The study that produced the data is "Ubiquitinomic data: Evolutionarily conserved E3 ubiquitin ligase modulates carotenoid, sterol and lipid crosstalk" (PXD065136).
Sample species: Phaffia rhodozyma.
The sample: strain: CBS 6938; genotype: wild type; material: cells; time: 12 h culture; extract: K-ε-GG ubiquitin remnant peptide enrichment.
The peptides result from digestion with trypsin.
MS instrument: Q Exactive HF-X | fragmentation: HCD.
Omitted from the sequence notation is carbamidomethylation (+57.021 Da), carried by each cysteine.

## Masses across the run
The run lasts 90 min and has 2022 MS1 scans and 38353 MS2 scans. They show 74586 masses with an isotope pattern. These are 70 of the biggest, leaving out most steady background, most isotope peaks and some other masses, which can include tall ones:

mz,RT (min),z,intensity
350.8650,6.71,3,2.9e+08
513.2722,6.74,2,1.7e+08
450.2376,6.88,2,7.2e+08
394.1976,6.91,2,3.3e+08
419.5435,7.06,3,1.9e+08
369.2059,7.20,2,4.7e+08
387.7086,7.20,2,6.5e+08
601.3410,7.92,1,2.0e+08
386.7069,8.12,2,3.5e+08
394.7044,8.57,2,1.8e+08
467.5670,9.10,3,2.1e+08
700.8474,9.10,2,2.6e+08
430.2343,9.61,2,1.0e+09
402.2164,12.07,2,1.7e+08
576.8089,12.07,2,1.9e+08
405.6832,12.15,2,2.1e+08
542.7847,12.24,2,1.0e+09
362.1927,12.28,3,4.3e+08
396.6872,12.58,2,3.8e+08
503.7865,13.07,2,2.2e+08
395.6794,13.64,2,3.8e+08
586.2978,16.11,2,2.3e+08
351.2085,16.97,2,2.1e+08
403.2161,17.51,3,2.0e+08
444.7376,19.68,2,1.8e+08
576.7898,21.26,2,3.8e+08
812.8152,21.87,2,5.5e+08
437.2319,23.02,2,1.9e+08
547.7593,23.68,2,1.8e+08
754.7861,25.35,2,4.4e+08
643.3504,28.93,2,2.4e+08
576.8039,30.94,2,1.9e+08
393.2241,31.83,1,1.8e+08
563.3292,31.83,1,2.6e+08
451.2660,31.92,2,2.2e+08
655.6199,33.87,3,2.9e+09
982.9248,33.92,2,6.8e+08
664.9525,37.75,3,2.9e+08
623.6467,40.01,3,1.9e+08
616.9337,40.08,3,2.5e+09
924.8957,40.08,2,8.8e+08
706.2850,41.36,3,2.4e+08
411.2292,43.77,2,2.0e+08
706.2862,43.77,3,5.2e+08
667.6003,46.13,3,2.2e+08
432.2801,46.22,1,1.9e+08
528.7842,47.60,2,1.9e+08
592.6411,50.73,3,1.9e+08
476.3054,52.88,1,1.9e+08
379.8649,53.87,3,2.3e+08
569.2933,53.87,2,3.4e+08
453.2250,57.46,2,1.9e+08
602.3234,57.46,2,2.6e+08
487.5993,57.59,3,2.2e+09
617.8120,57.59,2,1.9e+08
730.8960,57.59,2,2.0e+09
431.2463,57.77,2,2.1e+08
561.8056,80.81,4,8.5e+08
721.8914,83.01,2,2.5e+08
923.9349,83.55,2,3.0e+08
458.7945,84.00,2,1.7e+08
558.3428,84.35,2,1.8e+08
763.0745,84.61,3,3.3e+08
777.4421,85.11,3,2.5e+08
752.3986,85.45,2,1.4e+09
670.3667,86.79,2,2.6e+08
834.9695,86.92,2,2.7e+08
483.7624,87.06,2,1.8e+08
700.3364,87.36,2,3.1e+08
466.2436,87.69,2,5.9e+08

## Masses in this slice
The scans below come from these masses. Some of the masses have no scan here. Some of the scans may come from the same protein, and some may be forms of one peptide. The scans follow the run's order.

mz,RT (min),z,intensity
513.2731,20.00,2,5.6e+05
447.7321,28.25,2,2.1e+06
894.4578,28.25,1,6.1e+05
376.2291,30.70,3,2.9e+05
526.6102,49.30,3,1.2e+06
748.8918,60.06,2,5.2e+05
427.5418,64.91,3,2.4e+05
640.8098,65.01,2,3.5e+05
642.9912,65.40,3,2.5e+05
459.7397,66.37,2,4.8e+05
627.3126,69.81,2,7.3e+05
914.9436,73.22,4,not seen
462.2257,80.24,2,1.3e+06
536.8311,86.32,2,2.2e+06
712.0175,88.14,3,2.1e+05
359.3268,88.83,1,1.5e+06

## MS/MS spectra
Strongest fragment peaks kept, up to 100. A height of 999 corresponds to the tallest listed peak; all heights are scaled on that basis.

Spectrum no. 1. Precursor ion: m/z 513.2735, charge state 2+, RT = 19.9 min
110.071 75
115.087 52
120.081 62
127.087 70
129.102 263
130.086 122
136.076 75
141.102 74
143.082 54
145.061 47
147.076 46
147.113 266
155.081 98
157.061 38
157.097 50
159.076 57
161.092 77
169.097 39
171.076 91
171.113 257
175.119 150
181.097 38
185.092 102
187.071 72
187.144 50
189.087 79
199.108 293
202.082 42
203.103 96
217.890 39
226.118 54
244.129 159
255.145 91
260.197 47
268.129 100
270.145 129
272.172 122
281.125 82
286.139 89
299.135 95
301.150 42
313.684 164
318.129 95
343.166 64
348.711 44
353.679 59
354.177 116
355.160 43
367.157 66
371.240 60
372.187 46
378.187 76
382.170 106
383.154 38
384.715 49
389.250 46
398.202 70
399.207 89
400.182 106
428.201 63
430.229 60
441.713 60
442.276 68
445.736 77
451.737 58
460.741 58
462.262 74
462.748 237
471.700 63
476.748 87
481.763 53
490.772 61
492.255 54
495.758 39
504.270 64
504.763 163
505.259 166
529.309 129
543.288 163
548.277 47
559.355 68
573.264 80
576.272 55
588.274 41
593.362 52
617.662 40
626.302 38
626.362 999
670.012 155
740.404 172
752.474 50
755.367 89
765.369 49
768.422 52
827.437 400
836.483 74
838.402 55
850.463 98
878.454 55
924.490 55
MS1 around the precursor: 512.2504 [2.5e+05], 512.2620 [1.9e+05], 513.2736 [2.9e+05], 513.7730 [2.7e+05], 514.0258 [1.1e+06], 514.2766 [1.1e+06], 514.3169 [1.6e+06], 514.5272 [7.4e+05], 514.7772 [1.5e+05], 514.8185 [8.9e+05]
Best match: TPSNPSAVPR (0.99)
Protein: PHD Zn-finger proteins (A0A0F7SFR0, Phaffia rhodozyma)
Peak labels:
mz,ion
626.362,y(6)
827.437,y(8)
199.108,b(2)
171.113,a(2)
462.748,y(9)++
740.404,y(7)
313.684,y(6)++
504.763,precursor-NH3++
175.119,y(1)
529.309,y(5)
272.172,y(2)
382.170,b(4)-H2O
400.182,b(4)
185.092,int(PS)
268.129,b(3)-H2O
299.135,int(PSN)
255.145,y(2)-NH3
286.139,b(3)
281.125,int(PSN-H2O)
442.276,y(4)
504.270,precursor-H2O++
371.240,y(3)
159.076,int(SA)
924.490,y(9)
157.097,int(PS-CO)
372.187,a(4)
202.082,int(SN)
383.154,b(4)-NH3
181.097,b(2)-H2O

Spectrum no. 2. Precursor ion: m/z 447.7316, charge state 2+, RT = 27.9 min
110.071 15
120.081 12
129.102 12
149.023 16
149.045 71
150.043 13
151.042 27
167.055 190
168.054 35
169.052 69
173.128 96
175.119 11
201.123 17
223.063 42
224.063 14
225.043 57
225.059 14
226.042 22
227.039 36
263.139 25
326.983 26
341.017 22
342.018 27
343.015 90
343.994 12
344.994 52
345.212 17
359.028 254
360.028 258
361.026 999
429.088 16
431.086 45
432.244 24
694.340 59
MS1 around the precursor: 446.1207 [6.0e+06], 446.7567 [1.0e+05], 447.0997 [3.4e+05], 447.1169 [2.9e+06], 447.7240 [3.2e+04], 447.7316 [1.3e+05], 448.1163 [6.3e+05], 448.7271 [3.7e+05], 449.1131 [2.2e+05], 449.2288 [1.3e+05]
Best match: TVFDSPTK (0.90)
Protein: Eukaryotic translation initiation factor 4E (A0A0F7SI21, Phaffia rhodozyma)
Peak labels:
mz,ion
173.128,a(2)
694.340,y(6)
432.244,y(4)
345.212,y(3)
201.123,b(2)
129.102,y(1)-H2O
120.081,F immonium

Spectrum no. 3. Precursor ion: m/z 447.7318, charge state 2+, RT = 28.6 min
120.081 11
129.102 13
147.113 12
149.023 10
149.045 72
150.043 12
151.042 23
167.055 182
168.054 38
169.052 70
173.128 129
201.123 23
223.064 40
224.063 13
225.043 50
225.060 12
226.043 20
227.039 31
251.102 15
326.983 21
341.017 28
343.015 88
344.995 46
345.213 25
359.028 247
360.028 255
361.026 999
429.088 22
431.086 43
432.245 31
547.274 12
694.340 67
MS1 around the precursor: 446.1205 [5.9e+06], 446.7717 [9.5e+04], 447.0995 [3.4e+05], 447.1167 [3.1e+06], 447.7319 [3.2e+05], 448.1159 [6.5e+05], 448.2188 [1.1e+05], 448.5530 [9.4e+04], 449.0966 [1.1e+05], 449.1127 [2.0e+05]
The same precursor as scan 2. The peaks in common include that scan's b(2), y(3), y(4) and y(6).
Best match: TVFDSPTK (0.90)
Protein: Eukaryotic translation initiation factor 4E (A0A0F7SI21, Phaffia rhodozyma)
Peak labels:
mz,ion
173.128,a(2)
694.340,y(6)
432.245,y(4)
345.213,y(3)
201.123,b(2)
129.102,y(1)-H2O
147.113,y(1)
547.274,y(5)
120.081,F immonium

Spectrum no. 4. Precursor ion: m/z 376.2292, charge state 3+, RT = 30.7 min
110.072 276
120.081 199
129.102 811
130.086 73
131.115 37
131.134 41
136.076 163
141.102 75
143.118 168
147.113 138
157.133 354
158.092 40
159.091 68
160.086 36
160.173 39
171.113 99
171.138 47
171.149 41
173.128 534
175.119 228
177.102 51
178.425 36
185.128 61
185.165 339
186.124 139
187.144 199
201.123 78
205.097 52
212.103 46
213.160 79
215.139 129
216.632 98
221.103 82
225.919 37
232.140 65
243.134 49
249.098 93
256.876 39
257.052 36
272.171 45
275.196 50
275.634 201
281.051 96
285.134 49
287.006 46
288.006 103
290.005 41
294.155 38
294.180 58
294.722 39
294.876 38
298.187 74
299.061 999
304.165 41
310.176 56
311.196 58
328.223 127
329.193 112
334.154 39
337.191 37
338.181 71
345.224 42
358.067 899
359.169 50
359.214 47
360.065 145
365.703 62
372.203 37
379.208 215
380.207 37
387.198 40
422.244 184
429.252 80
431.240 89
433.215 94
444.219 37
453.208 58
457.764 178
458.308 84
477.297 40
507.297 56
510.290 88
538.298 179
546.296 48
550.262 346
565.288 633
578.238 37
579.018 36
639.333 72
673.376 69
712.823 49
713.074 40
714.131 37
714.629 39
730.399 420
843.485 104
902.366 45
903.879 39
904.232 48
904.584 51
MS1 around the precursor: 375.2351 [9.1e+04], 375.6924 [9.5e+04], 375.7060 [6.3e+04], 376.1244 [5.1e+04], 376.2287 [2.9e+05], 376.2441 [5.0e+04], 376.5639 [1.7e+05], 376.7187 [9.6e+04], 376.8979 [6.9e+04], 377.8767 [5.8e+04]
Best match: IVAIGK[+114.0429]HFK (0.99)
Protein: Eukaryotic translation initiation factor 4E (A0A0F7SI21, Phaffia rhodozyma)
Peak labels:
mz,ion
129.102,y(1)-H2O
730.399,y(5)
185.165,a(2)
110.072,H immonium
120.081,F immonium
422.244,y(6)++
457.764,y(7)++
147.113,y(1)
843.485,y(6)
431.240,y(3)
213.160,b(2)
130.086,y(1)-NH3
673.376,y(4)
365.703,y(5)++
294.180,y(2)
507.297,y(8)++
337.191,y(4)++

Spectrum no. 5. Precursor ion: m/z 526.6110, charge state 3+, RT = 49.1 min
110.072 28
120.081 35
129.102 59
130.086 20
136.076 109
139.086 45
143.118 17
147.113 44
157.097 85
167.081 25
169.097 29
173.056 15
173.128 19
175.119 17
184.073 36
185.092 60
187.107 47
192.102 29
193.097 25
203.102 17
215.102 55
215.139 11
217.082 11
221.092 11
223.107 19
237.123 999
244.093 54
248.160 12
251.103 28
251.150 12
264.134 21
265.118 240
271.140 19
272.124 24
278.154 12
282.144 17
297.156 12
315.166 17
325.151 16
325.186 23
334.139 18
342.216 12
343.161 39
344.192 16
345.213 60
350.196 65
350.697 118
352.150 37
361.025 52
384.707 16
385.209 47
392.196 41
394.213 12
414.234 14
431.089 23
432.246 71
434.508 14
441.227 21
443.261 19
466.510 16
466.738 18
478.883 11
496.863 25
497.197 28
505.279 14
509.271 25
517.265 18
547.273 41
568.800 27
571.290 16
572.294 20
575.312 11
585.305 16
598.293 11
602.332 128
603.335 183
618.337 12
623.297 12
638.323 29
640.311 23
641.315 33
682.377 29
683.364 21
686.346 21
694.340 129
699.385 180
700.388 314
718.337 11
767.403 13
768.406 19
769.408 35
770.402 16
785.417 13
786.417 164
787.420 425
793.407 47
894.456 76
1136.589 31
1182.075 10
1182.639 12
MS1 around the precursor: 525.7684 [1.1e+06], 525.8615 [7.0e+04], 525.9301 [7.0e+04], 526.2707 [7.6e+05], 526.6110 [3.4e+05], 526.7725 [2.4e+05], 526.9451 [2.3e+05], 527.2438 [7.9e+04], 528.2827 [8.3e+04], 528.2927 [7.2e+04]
Against scan 3, this peptide measures about 683.36 Da heavier. Recurring here: scan 3's y(1), y(3), y(4), y(5) and y(6).
Best match: VDGAVK[+114.0429]TVFDSPTK (0.99)
Protein: Eukaryotic translation initiation factor 4E (A0A0F7SI21, Phaffia rhodozyma)
Peak labels:
mz,ion
694.340,y(6)
894.456,y(8)
432.246,y(4)
345.213,y(3)
129.102,y(1)-H2O
215.102,b(2)
793.407,y(7)
187.107,a(2)
147.113,y(1)
547.273,y(5)
343.161,b(4)
120.081,F immonium
1136.589,y(9)
568.800,y(9)++
272.124,b(3)
130.086,y(1)-NH3
315.166,a(4)
325.151,b(4)-H2O
414.234,y(4)-H2O
767.403,b(7)-H2O
785.417,b(7)
248.160,y(2)
618.337,y(10)++
Further peaks fit a co-eluting peptide: TYSPPLNMK, 2+, precursor 525.77. Ions: b(2) 265.118, y(2) 278.154, b(3) 352.150, y(3) 392.196, y(4) 505.279, y(5) 602.332, y(6) 699.385, y(7) 786.417

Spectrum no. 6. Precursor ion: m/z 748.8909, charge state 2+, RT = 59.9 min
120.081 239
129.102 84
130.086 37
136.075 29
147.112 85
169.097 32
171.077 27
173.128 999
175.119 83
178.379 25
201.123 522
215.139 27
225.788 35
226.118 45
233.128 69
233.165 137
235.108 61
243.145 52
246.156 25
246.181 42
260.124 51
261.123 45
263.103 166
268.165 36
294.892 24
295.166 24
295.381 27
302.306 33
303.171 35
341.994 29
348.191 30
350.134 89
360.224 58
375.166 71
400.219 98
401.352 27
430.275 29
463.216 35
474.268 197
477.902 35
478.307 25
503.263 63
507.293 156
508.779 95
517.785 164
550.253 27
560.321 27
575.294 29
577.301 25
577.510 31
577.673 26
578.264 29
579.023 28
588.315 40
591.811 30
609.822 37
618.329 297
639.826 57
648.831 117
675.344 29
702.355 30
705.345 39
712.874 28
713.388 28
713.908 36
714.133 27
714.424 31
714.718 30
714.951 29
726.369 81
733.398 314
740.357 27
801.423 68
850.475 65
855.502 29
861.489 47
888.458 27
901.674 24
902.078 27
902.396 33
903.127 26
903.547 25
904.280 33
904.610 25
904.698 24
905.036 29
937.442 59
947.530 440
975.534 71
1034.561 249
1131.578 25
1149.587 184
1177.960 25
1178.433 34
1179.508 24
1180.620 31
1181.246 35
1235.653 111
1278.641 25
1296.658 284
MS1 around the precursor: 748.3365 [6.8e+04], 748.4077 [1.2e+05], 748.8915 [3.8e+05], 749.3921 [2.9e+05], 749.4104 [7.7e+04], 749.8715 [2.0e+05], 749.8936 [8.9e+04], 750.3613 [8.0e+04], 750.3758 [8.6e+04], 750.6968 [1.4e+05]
Against scan 3, this peptide measures about 602.32 Da heavier. Shared peaks include that scan's b(2) and y(1). Shifted by that mass: that scan's y(3) to 947.530 (y(7) here), y(4) to 1034.561 (y(8) here), y(5) to 1149.587 (y(9) here), y(6) to 1296.658 (y(10) here).
Best match: TVFDSPTK[+114.0429]FNVK (0.99)
Protein: Eukaryotic translation initiation factor 4E (A0A0F7SI21, Phaffia rhodozyma)
Peak labels:
mz,ion
173.128,a(2)
201.123,b(2)
947.530,y(7)
1296.658,y(10)
1034.561,y(8)
120.081,F immonium
474.268,y(7)++
1149.587,y(9)
263.103,int(FD)
517.785,y(8)++
507.293,y(4)
648.831,y(10)++
508.779,y(8)-H2O++
350.134,int(FDS)
147.112,y(1)
129.102,y(1)-H2O
801.423,int(PTK[+114.0429]FNV)
850.475,y(6)
235.108,int(FD-CO)
360.224,y(3)
639.826,y(10)-H2O++
246.181,y(2)
588.315,int(PTK[+114.0429]F)
130.086,y(1)-NH3
463.216,b(4)
702.355,int(PTK[+114.0429]FN)
348.191,b(3)
575.294,y(9)++
550.253,b(5)
1278.641,y(10)-H2O
1131.578,y(9)-H2O

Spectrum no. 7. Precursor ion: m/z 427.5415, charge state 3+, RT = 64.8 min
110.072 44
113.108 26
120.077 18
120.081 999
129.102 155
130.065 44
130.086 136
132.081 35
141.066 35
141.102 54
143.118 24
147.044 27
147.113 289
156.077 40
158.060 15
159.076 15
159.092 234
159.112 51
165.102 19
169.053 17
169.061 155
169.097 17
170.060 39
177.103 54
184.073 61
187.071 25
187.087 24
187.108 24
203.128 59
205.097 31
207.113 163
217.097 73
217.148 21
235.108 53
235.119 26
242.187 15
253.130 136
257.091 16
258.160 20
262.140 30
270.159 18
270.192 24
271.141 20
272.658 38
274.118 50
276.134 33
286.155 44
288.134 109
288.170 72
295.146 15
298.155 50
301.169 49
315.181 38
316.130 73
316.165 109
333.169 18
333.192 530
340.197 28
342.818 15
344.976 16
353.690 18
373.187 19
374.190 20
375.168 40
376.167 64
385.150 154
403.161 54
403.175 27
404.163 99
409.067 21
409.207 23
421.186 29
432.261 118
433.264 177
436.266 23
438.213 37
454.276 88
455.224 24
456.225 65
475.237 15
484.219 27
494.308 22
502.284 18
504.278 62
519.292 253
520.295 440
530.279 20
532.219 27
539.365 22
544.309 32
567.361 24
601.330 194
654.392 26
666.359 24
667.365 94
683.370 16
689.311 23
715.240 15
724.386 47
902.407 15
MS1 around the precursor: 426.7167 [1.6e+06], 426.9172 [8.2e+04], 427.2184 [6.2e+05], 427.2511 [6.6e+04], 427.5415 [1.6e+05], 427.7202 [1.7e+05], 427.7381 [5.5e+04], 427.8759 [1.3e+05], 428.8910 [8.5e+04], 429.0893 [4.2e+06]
Best match: WSFQMPK[+114.0429]DK (0.99)
Protein: Eukaryotic translation initiation factor 4E (A0A0F7SI21, Phaffia rhodozyma)
Peak labels:
mz,ion
120.081,F immonium
147.113,y(1)
159.092,W immonium
601.330,y(4)
129.102,y(1)-H2O
130.086,y(1)-NH3
504.278,y(3)
274.118,b(2)
301.169,y(4)++
262.140,y(2)
421.186,b(3)
532.219,b(4)-NH3
403.175,b(3)-H2O
455.224,int(PK[+114.0429]D)

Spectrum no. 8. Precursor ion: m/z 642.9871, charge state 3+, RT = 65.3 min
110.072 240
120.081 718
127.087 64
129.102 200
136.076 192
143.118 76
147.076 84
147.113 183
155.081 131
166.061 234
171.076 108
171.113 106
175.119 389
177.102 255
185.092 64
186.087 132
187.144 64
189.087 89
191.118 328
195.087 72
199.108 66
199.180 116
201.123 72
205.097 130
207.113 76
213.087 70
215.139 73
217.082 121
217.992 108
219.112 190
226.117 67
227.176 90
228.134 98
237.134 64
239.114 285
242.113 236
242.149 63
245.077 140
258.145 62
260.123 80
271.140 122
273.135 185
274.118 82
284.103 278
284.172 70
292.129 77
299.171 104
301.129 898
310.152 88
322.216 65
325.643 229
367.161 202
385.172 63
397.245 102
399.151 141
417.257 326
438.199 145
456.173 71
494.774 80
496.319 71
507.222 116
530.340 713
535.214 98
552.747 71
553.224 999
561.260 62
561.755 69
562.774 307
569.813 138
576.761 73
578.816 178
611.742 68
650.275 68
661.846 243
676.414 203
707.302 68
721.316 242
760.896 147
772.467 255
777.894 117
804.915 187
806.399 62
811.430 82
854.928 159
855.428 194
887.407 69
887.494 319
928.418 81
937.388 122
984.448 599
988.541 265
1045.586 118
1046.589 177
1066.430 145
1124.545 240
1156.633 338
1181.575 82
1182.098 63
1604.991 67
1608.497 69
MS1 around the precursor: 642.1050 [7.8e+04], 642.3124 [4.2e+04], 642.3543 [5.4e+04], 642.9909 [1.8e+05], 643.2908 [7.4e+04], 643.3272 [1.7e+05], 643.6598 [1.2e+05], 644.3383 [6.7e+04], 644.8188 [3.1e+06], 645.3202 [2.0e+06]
Best match: FAPGPDADPATDEILK[+114.0429]R (0.90)
Protein: Eukaryotic translation initiation factor 4E (A0A0F7SI21, Phaffia rhodozyma)
Peak labels:
mz,ion
553.224,int(PGPDAD)
120.081,F immonium
530.340,y(3)
175.119,y(1)
1156.633,y(9)
191.118,a(2)
417.257,y(2)
887.494,y(6)
988.541,y(7)
772.467,y(5)
367.161,int(PGPD)
855.428,y(15)++ M+1
219.112,b(2)
578.816,y(9)++
854.928,y(15)++
438.199,int(PGPDA)
399.151,int(PDAD)
569.813,y(9)-H2O++
777.894,y(13)++
494.774,y(7)++
226.117,int(APG)
322.216,y(4)++
385.172,int(DPAT)
806.399,y(14)++

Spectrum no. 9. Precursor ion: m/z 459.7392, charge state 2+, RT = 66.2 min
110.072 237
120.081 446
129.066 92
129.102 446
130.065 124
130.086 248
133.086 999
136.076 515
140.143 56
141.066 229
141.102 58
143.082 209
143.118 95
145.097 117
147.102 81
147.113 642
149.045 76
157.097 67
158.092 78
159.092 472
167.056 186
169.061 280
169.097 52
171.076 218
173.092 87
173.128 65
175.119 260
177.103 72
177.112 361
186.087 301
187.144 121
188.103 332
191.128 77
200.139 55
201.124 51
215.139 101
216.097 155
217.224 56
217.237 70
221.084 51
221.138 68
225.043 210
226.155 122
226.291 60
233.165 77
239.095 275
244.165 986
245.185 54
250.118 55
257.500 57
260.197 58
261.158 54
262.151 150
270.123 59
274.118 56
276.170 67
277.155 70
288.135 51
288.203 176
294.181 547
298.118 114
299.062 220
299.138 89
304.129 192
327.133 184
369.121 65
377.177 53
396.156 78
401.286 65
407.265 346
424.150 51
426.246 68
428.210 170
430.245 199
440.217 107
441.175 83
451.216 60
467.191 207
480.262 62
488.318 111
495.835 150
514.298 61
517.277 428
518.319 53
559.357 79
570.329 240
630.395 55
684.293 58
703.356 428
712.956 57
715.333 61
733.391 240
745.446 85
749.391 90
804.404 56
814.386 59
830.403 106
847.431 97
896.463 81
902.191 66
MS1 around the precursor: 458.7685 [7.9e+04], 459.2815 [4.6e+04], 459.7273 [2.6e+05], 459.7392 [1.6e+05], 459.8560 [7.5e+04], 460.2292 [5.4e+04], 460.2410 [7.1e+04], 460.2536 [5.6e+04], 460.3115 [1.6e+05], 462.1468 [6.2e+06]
Best match: ANYYLFK (0.99)
Protein: Eukaryotic translation initiation factor 4E (A0A0F7SI21, Phaffia rhodozyma)
Peak labels:
mz,ion
147.113,y(1)
294.181,y(2)
136.076,Y immonium
120.081,F immonium
129.102,y(1)-H2O
407.265,y(3)
186.087,b(2)
169.061,b(2)-NH3
130.086,y(1)-NH3
570.329,y(4)
733.391,y(5)
440.217,int(YYL)
830.403,y(6)-NH3
847.431,y(6)
441.175,int(NYY)
158.092,a(2)
277.155,y(2)-NH3
276.170,y(2)-H2O

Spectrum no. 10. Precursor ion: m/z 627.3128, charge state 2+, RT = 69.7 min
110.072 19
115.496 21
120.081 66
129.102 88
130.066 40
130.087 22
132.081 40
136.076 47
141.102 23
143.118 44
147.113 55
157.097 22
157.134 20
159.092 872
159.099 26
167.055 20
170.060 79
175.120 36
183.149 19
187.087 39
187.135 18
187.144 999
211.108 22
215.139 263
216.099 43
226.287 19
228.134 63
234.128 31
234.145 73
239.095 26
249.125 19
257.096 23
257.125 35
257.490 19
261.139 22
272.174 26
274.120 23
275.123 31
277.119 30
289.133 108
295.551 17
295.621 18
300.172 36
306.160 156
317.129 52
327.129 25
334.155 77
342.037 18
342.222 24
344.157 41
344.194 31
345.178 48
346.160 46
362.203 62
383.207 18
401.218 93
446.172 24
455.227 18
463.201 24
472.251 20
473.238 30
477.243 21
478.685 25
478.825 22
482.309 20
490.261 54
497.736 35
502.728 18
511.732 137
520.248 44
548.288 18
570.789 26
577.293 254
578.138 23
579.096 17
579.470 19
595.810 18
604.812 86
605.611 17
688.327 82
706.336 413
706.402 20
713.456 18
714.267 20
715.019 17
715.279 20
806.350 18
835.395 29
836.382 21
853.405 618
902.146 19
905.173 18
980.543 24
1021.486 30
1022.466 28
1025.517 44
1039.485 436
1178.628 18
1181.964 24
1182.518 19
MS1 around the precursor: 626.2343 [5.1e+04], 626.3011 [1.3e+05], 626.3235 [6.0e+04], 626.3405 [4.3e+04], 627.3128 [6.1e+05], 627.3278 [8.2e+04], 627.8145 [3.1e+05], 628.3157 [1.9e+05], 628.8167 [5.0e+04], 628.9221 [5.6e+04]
Best match: TLWFESQQSK (0.99)
Protein: Eukaryotic translation initiation factor 4E (A0A0F7SI21, Phaffia rhodozyma)
Peak labels:
mz,ion
187.144,a(2)
159.092,W immonium
853.405,y(7)
1039.485,y(8)
706.336,y(6)
215.139,b(2)
577.293,y(5)
306.160,int(WF-CO)
511.732,y(8)-NH3++
401.218,b(3)
129.102,y(1)-H2O
688.327,y(6)-H2O
334.155,int(WF)
234.145,y(2)
120.081,F immonium
362.203,y(3)
147.113,y(1)
490.261,y(4)
345.178,y(3)-NH3
520.248,y(8)++
216.099,int(SQ)
344.157,int(SQQ)
300.172,int(LW)
257.125,int(QQ)
344.194,y(3)-H2O
277.119,int(FE)
473.238,y(4)-NH3
835.395,y(7)-H2O
1022.466,y(8)-NH3
272.174,int(LW-CO)
130.087,y(1)-NH3
836.382,y(7)-NH3
472.251,y(4)-H2O
249.125,int(FE-CO)
383.207,b(3)-H2O
548.288,b(4)

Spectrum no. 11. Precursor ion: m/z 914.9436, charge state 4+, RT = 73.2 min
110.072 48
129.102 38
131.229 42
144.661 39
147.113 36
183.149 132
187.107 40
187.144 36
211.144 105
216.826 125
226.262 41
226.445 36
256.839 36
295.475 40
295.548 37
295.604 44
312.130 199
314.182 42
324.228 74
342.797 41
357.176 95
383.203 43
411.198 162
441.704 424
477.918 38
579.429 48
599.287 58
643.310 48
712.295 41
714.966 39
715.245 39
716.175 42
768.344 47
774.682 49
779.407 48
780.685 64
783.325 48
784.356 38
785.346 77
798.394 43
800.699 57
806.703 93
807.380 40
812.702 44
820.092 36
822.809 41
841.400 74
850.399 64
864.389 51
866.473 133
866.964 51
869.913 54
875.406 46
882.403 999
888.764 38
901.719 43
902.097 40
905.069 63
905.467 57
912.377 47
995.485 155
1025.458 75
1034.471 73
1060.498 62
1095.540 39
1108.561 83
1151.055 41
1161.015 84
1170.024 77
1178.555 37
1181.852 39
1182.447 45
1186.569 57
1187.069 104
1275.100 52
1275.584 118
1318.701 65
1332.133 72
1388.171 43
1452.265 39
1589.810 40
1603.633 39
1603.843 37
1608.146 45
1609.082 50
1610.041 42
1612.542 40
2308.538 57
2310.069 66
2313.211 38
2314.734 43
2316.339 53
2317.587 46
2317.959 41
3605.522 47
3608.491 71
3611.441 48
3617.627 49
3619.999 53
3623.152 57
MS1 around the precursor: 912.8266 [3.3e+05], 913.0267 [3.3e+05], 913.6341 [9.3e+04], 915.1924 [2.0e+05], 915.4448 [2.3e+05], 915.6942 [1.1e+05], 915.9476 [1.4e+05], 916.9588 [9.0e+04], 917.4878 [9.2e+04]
Best match: SSHVSGGSGSSLK[+114.0429]AGSIDSHDPSSPILLPGEGYTMK (0.90)
Protein: Inositol polyphosphate 5-phosphatase and related proteins (A0A0F7SJT4, Phaffia rhodozyma)
Peak labels:
mz,ion
882.403,y(8)
441.704,y(8)++
312.130,b(3)
411.198,b(4)
995.485,y(9)
183.149,int(PI-CO)
211.144,int(PI)
1187.069,y(23)++ M+1
1161.015,b(24)-H2O++
1108.561,y(10)
1170.024,b(24)++
785.346,y(7)
1025.458,b(12)-H2O
324.228,int(PIL)
1034.471,b(21)++
1318.701,y(12)
850.399,b(26)+++
599.287,y(5)
1186.569,y(23)++
1275.100,b(26)++
864.389,y(8)-H2O
110.072,H immonium
643.310,b(13)++
912.377,b(11)-H2O
812.702,b(25)+++
798.394,b(17)-H2O++
1388.171,b(28)++
383.203,a(4)
314.182,int(K[+114.0429]A)
1151.055,y(22)++
1589.810,y(15)
187.107,int(VS)
129.102,y(1)-H2O
147.113,y(1)

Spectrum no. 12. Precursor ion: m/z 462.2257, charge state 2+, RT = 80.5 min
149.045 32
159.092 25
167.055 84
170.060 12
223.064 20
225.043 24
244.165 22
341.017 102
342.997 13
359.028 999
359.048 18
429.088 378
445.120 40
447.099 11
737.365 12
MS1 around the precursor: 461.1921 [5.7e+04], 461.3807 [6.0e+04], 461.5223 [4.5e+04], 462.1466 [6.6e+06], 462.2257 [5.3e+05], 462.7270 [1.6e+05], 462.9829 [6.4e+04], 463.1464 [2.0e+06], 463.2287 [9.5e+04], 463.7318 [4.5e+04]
Best match: WSFQMPK (0.90)
Protein: Eukaryotic translation initiation factor 4E (A0A0F7SI21, Phaffia rhodozyma)
Peak labels:
mz,ion
159.092,W immonium
244.165,y(2)
737.365,y(6)

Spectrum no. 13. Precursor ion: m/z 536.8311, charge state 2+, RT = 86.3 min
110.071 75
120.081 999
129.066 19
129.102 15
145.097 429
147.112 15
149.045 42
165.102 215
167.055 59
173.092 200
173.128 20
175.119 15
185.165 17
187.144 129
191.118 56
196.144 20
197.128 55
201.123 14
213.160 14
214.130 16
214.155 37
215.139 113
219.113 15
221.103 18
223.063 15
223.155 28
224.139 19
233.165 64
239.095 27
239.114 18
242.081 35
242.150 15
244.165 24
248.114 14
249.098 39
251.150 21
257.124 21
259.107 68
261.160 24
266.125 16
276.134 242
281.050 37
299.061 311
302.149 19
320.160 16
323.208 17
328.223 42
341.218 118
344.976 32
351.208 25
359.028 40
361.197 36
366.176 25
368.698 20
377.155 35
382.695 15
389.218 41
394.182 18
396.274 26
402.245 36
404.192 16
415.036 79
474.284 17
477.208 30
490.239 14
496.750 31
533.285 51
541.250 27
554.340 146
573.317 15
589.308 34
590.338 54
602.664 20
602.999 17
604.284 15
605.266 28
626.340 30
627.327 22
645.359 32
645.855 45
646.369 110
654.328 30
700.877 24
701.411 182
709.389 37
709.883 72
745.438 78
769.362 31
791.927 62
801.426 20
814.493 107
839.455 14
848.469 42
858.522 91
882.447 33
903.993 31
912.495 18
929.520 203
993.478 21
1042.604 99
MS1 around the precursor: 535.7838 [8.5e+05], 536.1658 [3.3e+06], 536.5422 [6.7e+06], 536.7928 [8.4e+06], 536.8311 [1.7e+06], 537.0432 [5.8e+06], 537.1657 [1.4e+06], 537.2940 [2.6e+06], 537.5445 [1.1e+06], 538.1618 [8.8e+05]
Best match: TLLVLMGVAR (0.90)
Protein: precorrin-2 dehydrogenase (A0A0F7SNK0, Phaffia rhodozyma)
Peak labels:
mz,ion
187.144,a(2)
215.139,b(2)
646.369,y(6)
858.522,y(8)
745.438,y(7)
197.128,b(2)-H2O
533.285,y(5)
328.223,b(3)
402.245,y(4)
175.119,y(1)

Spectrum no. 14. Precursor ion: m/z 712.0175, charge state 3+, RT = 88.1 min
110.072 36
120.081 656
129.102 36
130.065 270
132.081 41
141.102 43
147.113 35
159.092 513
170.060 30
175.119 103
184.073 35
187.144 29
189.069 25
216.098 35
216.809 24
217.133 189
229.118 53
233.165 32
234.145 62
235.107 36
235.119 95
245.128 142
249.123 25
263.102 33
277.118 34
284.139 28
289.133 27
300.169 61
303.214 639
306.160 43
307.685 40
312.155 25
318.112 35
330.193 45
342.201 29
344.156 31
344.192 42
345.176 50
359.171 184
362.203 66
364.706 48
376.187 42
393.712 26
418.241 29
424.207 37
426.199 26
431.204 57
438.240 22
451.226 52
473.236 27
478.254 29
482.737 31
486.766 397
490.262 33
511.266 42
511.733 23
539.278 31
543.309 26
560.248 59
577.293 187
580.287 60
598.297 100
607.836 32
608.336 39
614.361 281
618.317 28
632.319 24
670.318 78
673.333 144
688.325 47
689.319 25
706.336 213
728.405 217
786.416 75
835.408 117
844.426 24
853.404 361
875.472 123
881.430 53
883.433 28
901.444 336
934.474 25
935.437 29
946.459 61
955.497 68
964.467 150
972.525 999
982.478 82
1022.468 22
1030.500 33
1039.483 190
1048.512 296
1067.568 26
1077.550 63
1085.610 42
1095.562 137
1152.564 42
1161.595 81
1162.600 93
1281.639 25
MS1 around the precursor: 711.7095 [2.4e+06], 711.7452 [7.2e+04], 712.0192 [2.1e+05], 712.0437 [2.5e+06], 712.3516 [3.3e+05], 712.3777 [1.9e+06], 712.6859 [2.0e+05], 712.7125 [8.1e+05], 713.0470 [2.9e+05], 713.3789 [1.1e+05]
Compared with scan 10, the neutral mass is about 880.42 Da heavier. Shared peaks include that scan's y(1), y(2), y(3), y(4), y(5), y(6), y(7) and y(8). Shifted by that mass: that scan's b(2) to 1095.562 (b(9) here), b(3) to 1281.639 (b(10) here).
Best match: HPLYSPWTLWFESQQSK (0.99)
Protein: Eukaryotic translation initiation factor 4E (A0A0F7SI21, Phaffia rhodozyma)
Peak labels:
mz,ion
120.081,F immonium
159.092,W immonium
853.404,y(7)
706.336,y(6)
1039.483,y(8)
577.293,y(5)
964.467,b(8)-H2O
1095.562,b(9)
598.297,b(5)
235.119,b(2)
982.478,b(8)
362.203,y(3)
1077.550,b(9)-H2O
234.145,y(2)
580.287,b(5)-H2O
881.430,b(7)
345.176,y(3)-NH3
688.325,y(6)-H2O
330.193,b(3)-H2O
1152.564,y(9)
344.192,y(3)-H2O
511.266,b(4)
110.072,H immonium
129.102,y(1)-H2O
147.113,y(1)
490.262,y(4)
482.737,b(8)-H2O++
344.156,int(SQQ)
539.278,b(9)-H2O++
473.236,y(4)-NH3
1067.568,a(9)
1281.639,b(10)
632.319,b(10)-H2O++
511.733,y(8)-NH3++

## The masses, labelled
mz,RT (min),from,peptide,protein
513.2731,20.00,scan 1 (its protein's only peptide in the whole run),TPSNPSAVPR,PHD Zn-finger proteins (A0A0F7SFR0) (rests on one peptide)
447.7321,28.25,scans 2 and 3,TVFDSPTK,Eukaryotic translation initiation factor 4E (A0A0F7SI21)
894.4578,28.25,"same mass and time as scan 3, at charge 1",TVFDSPTK,Eukaryotic translation initiation factor 4E (A0A0F7SI21)
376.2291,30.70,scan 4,IVAIGK[+114.0429]HFK,Eukaryotic translation initiation factor 4E (A0A0F7SI21)
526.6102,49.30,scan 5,VDGAVK[+114.0429]TVFDSPTK,Eukaryotic translation initiation factor 4E (A0A0F7SI21)
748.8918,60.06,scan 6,TVFDSPTK[+114.0429]FNVK,Eukaryotic translation initiation factor 4E (A0A0F7SI21)
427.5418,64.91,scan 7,WSFQMPK[+114.0429]DK,Eukaryotic translation initiation factor 4E (A0A0F7SI21)
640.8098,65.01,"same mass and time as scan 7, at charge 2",WSFQMPK[+114.0429]DK,Eukaryotic translation initiation factor 4E (A0A0F7SI21)
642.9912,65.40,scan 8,FAPGPDADPATDEILK[+114.0429]R,Eukaryotic translation initiation factor 4E (A0A0F7SI21)
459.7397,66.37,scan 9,ANYYLFK,Eukaryotic translation initiation factor 4E (A0A0F7SI21)
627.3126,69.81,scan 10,TLWFESQQSK,Eukaryotic translation initiation factor 4E (A0A0F7SI21)
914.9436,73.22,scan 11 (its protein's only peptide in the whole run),SSHVSGGSGSSLK[+114.0429]AGSIDSHDPSSPILLPGEGYTMK,Inositol polyphosphate 5-phosphatase and related proteins (A0A0F7SJT4) (rests on one peptide)
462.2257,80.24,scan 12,WSFQMPK,Eukaryotic translation initiation factor 4E (A0A0F7SI21)
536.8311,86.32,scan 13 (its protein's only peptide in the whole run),TLLVLMGVAR,precorrin-2 dehydrogenase (A0A0F7SNK0) (rests on one peptide)
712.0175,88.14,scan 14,HPLYSPWTLWFESQQSK,Eukaryotic translation initiation factor 4E (A0A0F7SI21)
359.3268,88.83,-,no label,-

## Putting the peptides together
- Scans 2, 3, 4, 5, 6, 7, 8, 9, 10, 12 and 14: 10 peptides of Eukaryotic translation initiation factor 4E (A0A0F7SI21, Phaffia rhodozyma). These scans cover residues 57-91, 147-153, 171-179 and 240-265 of its 306 residues.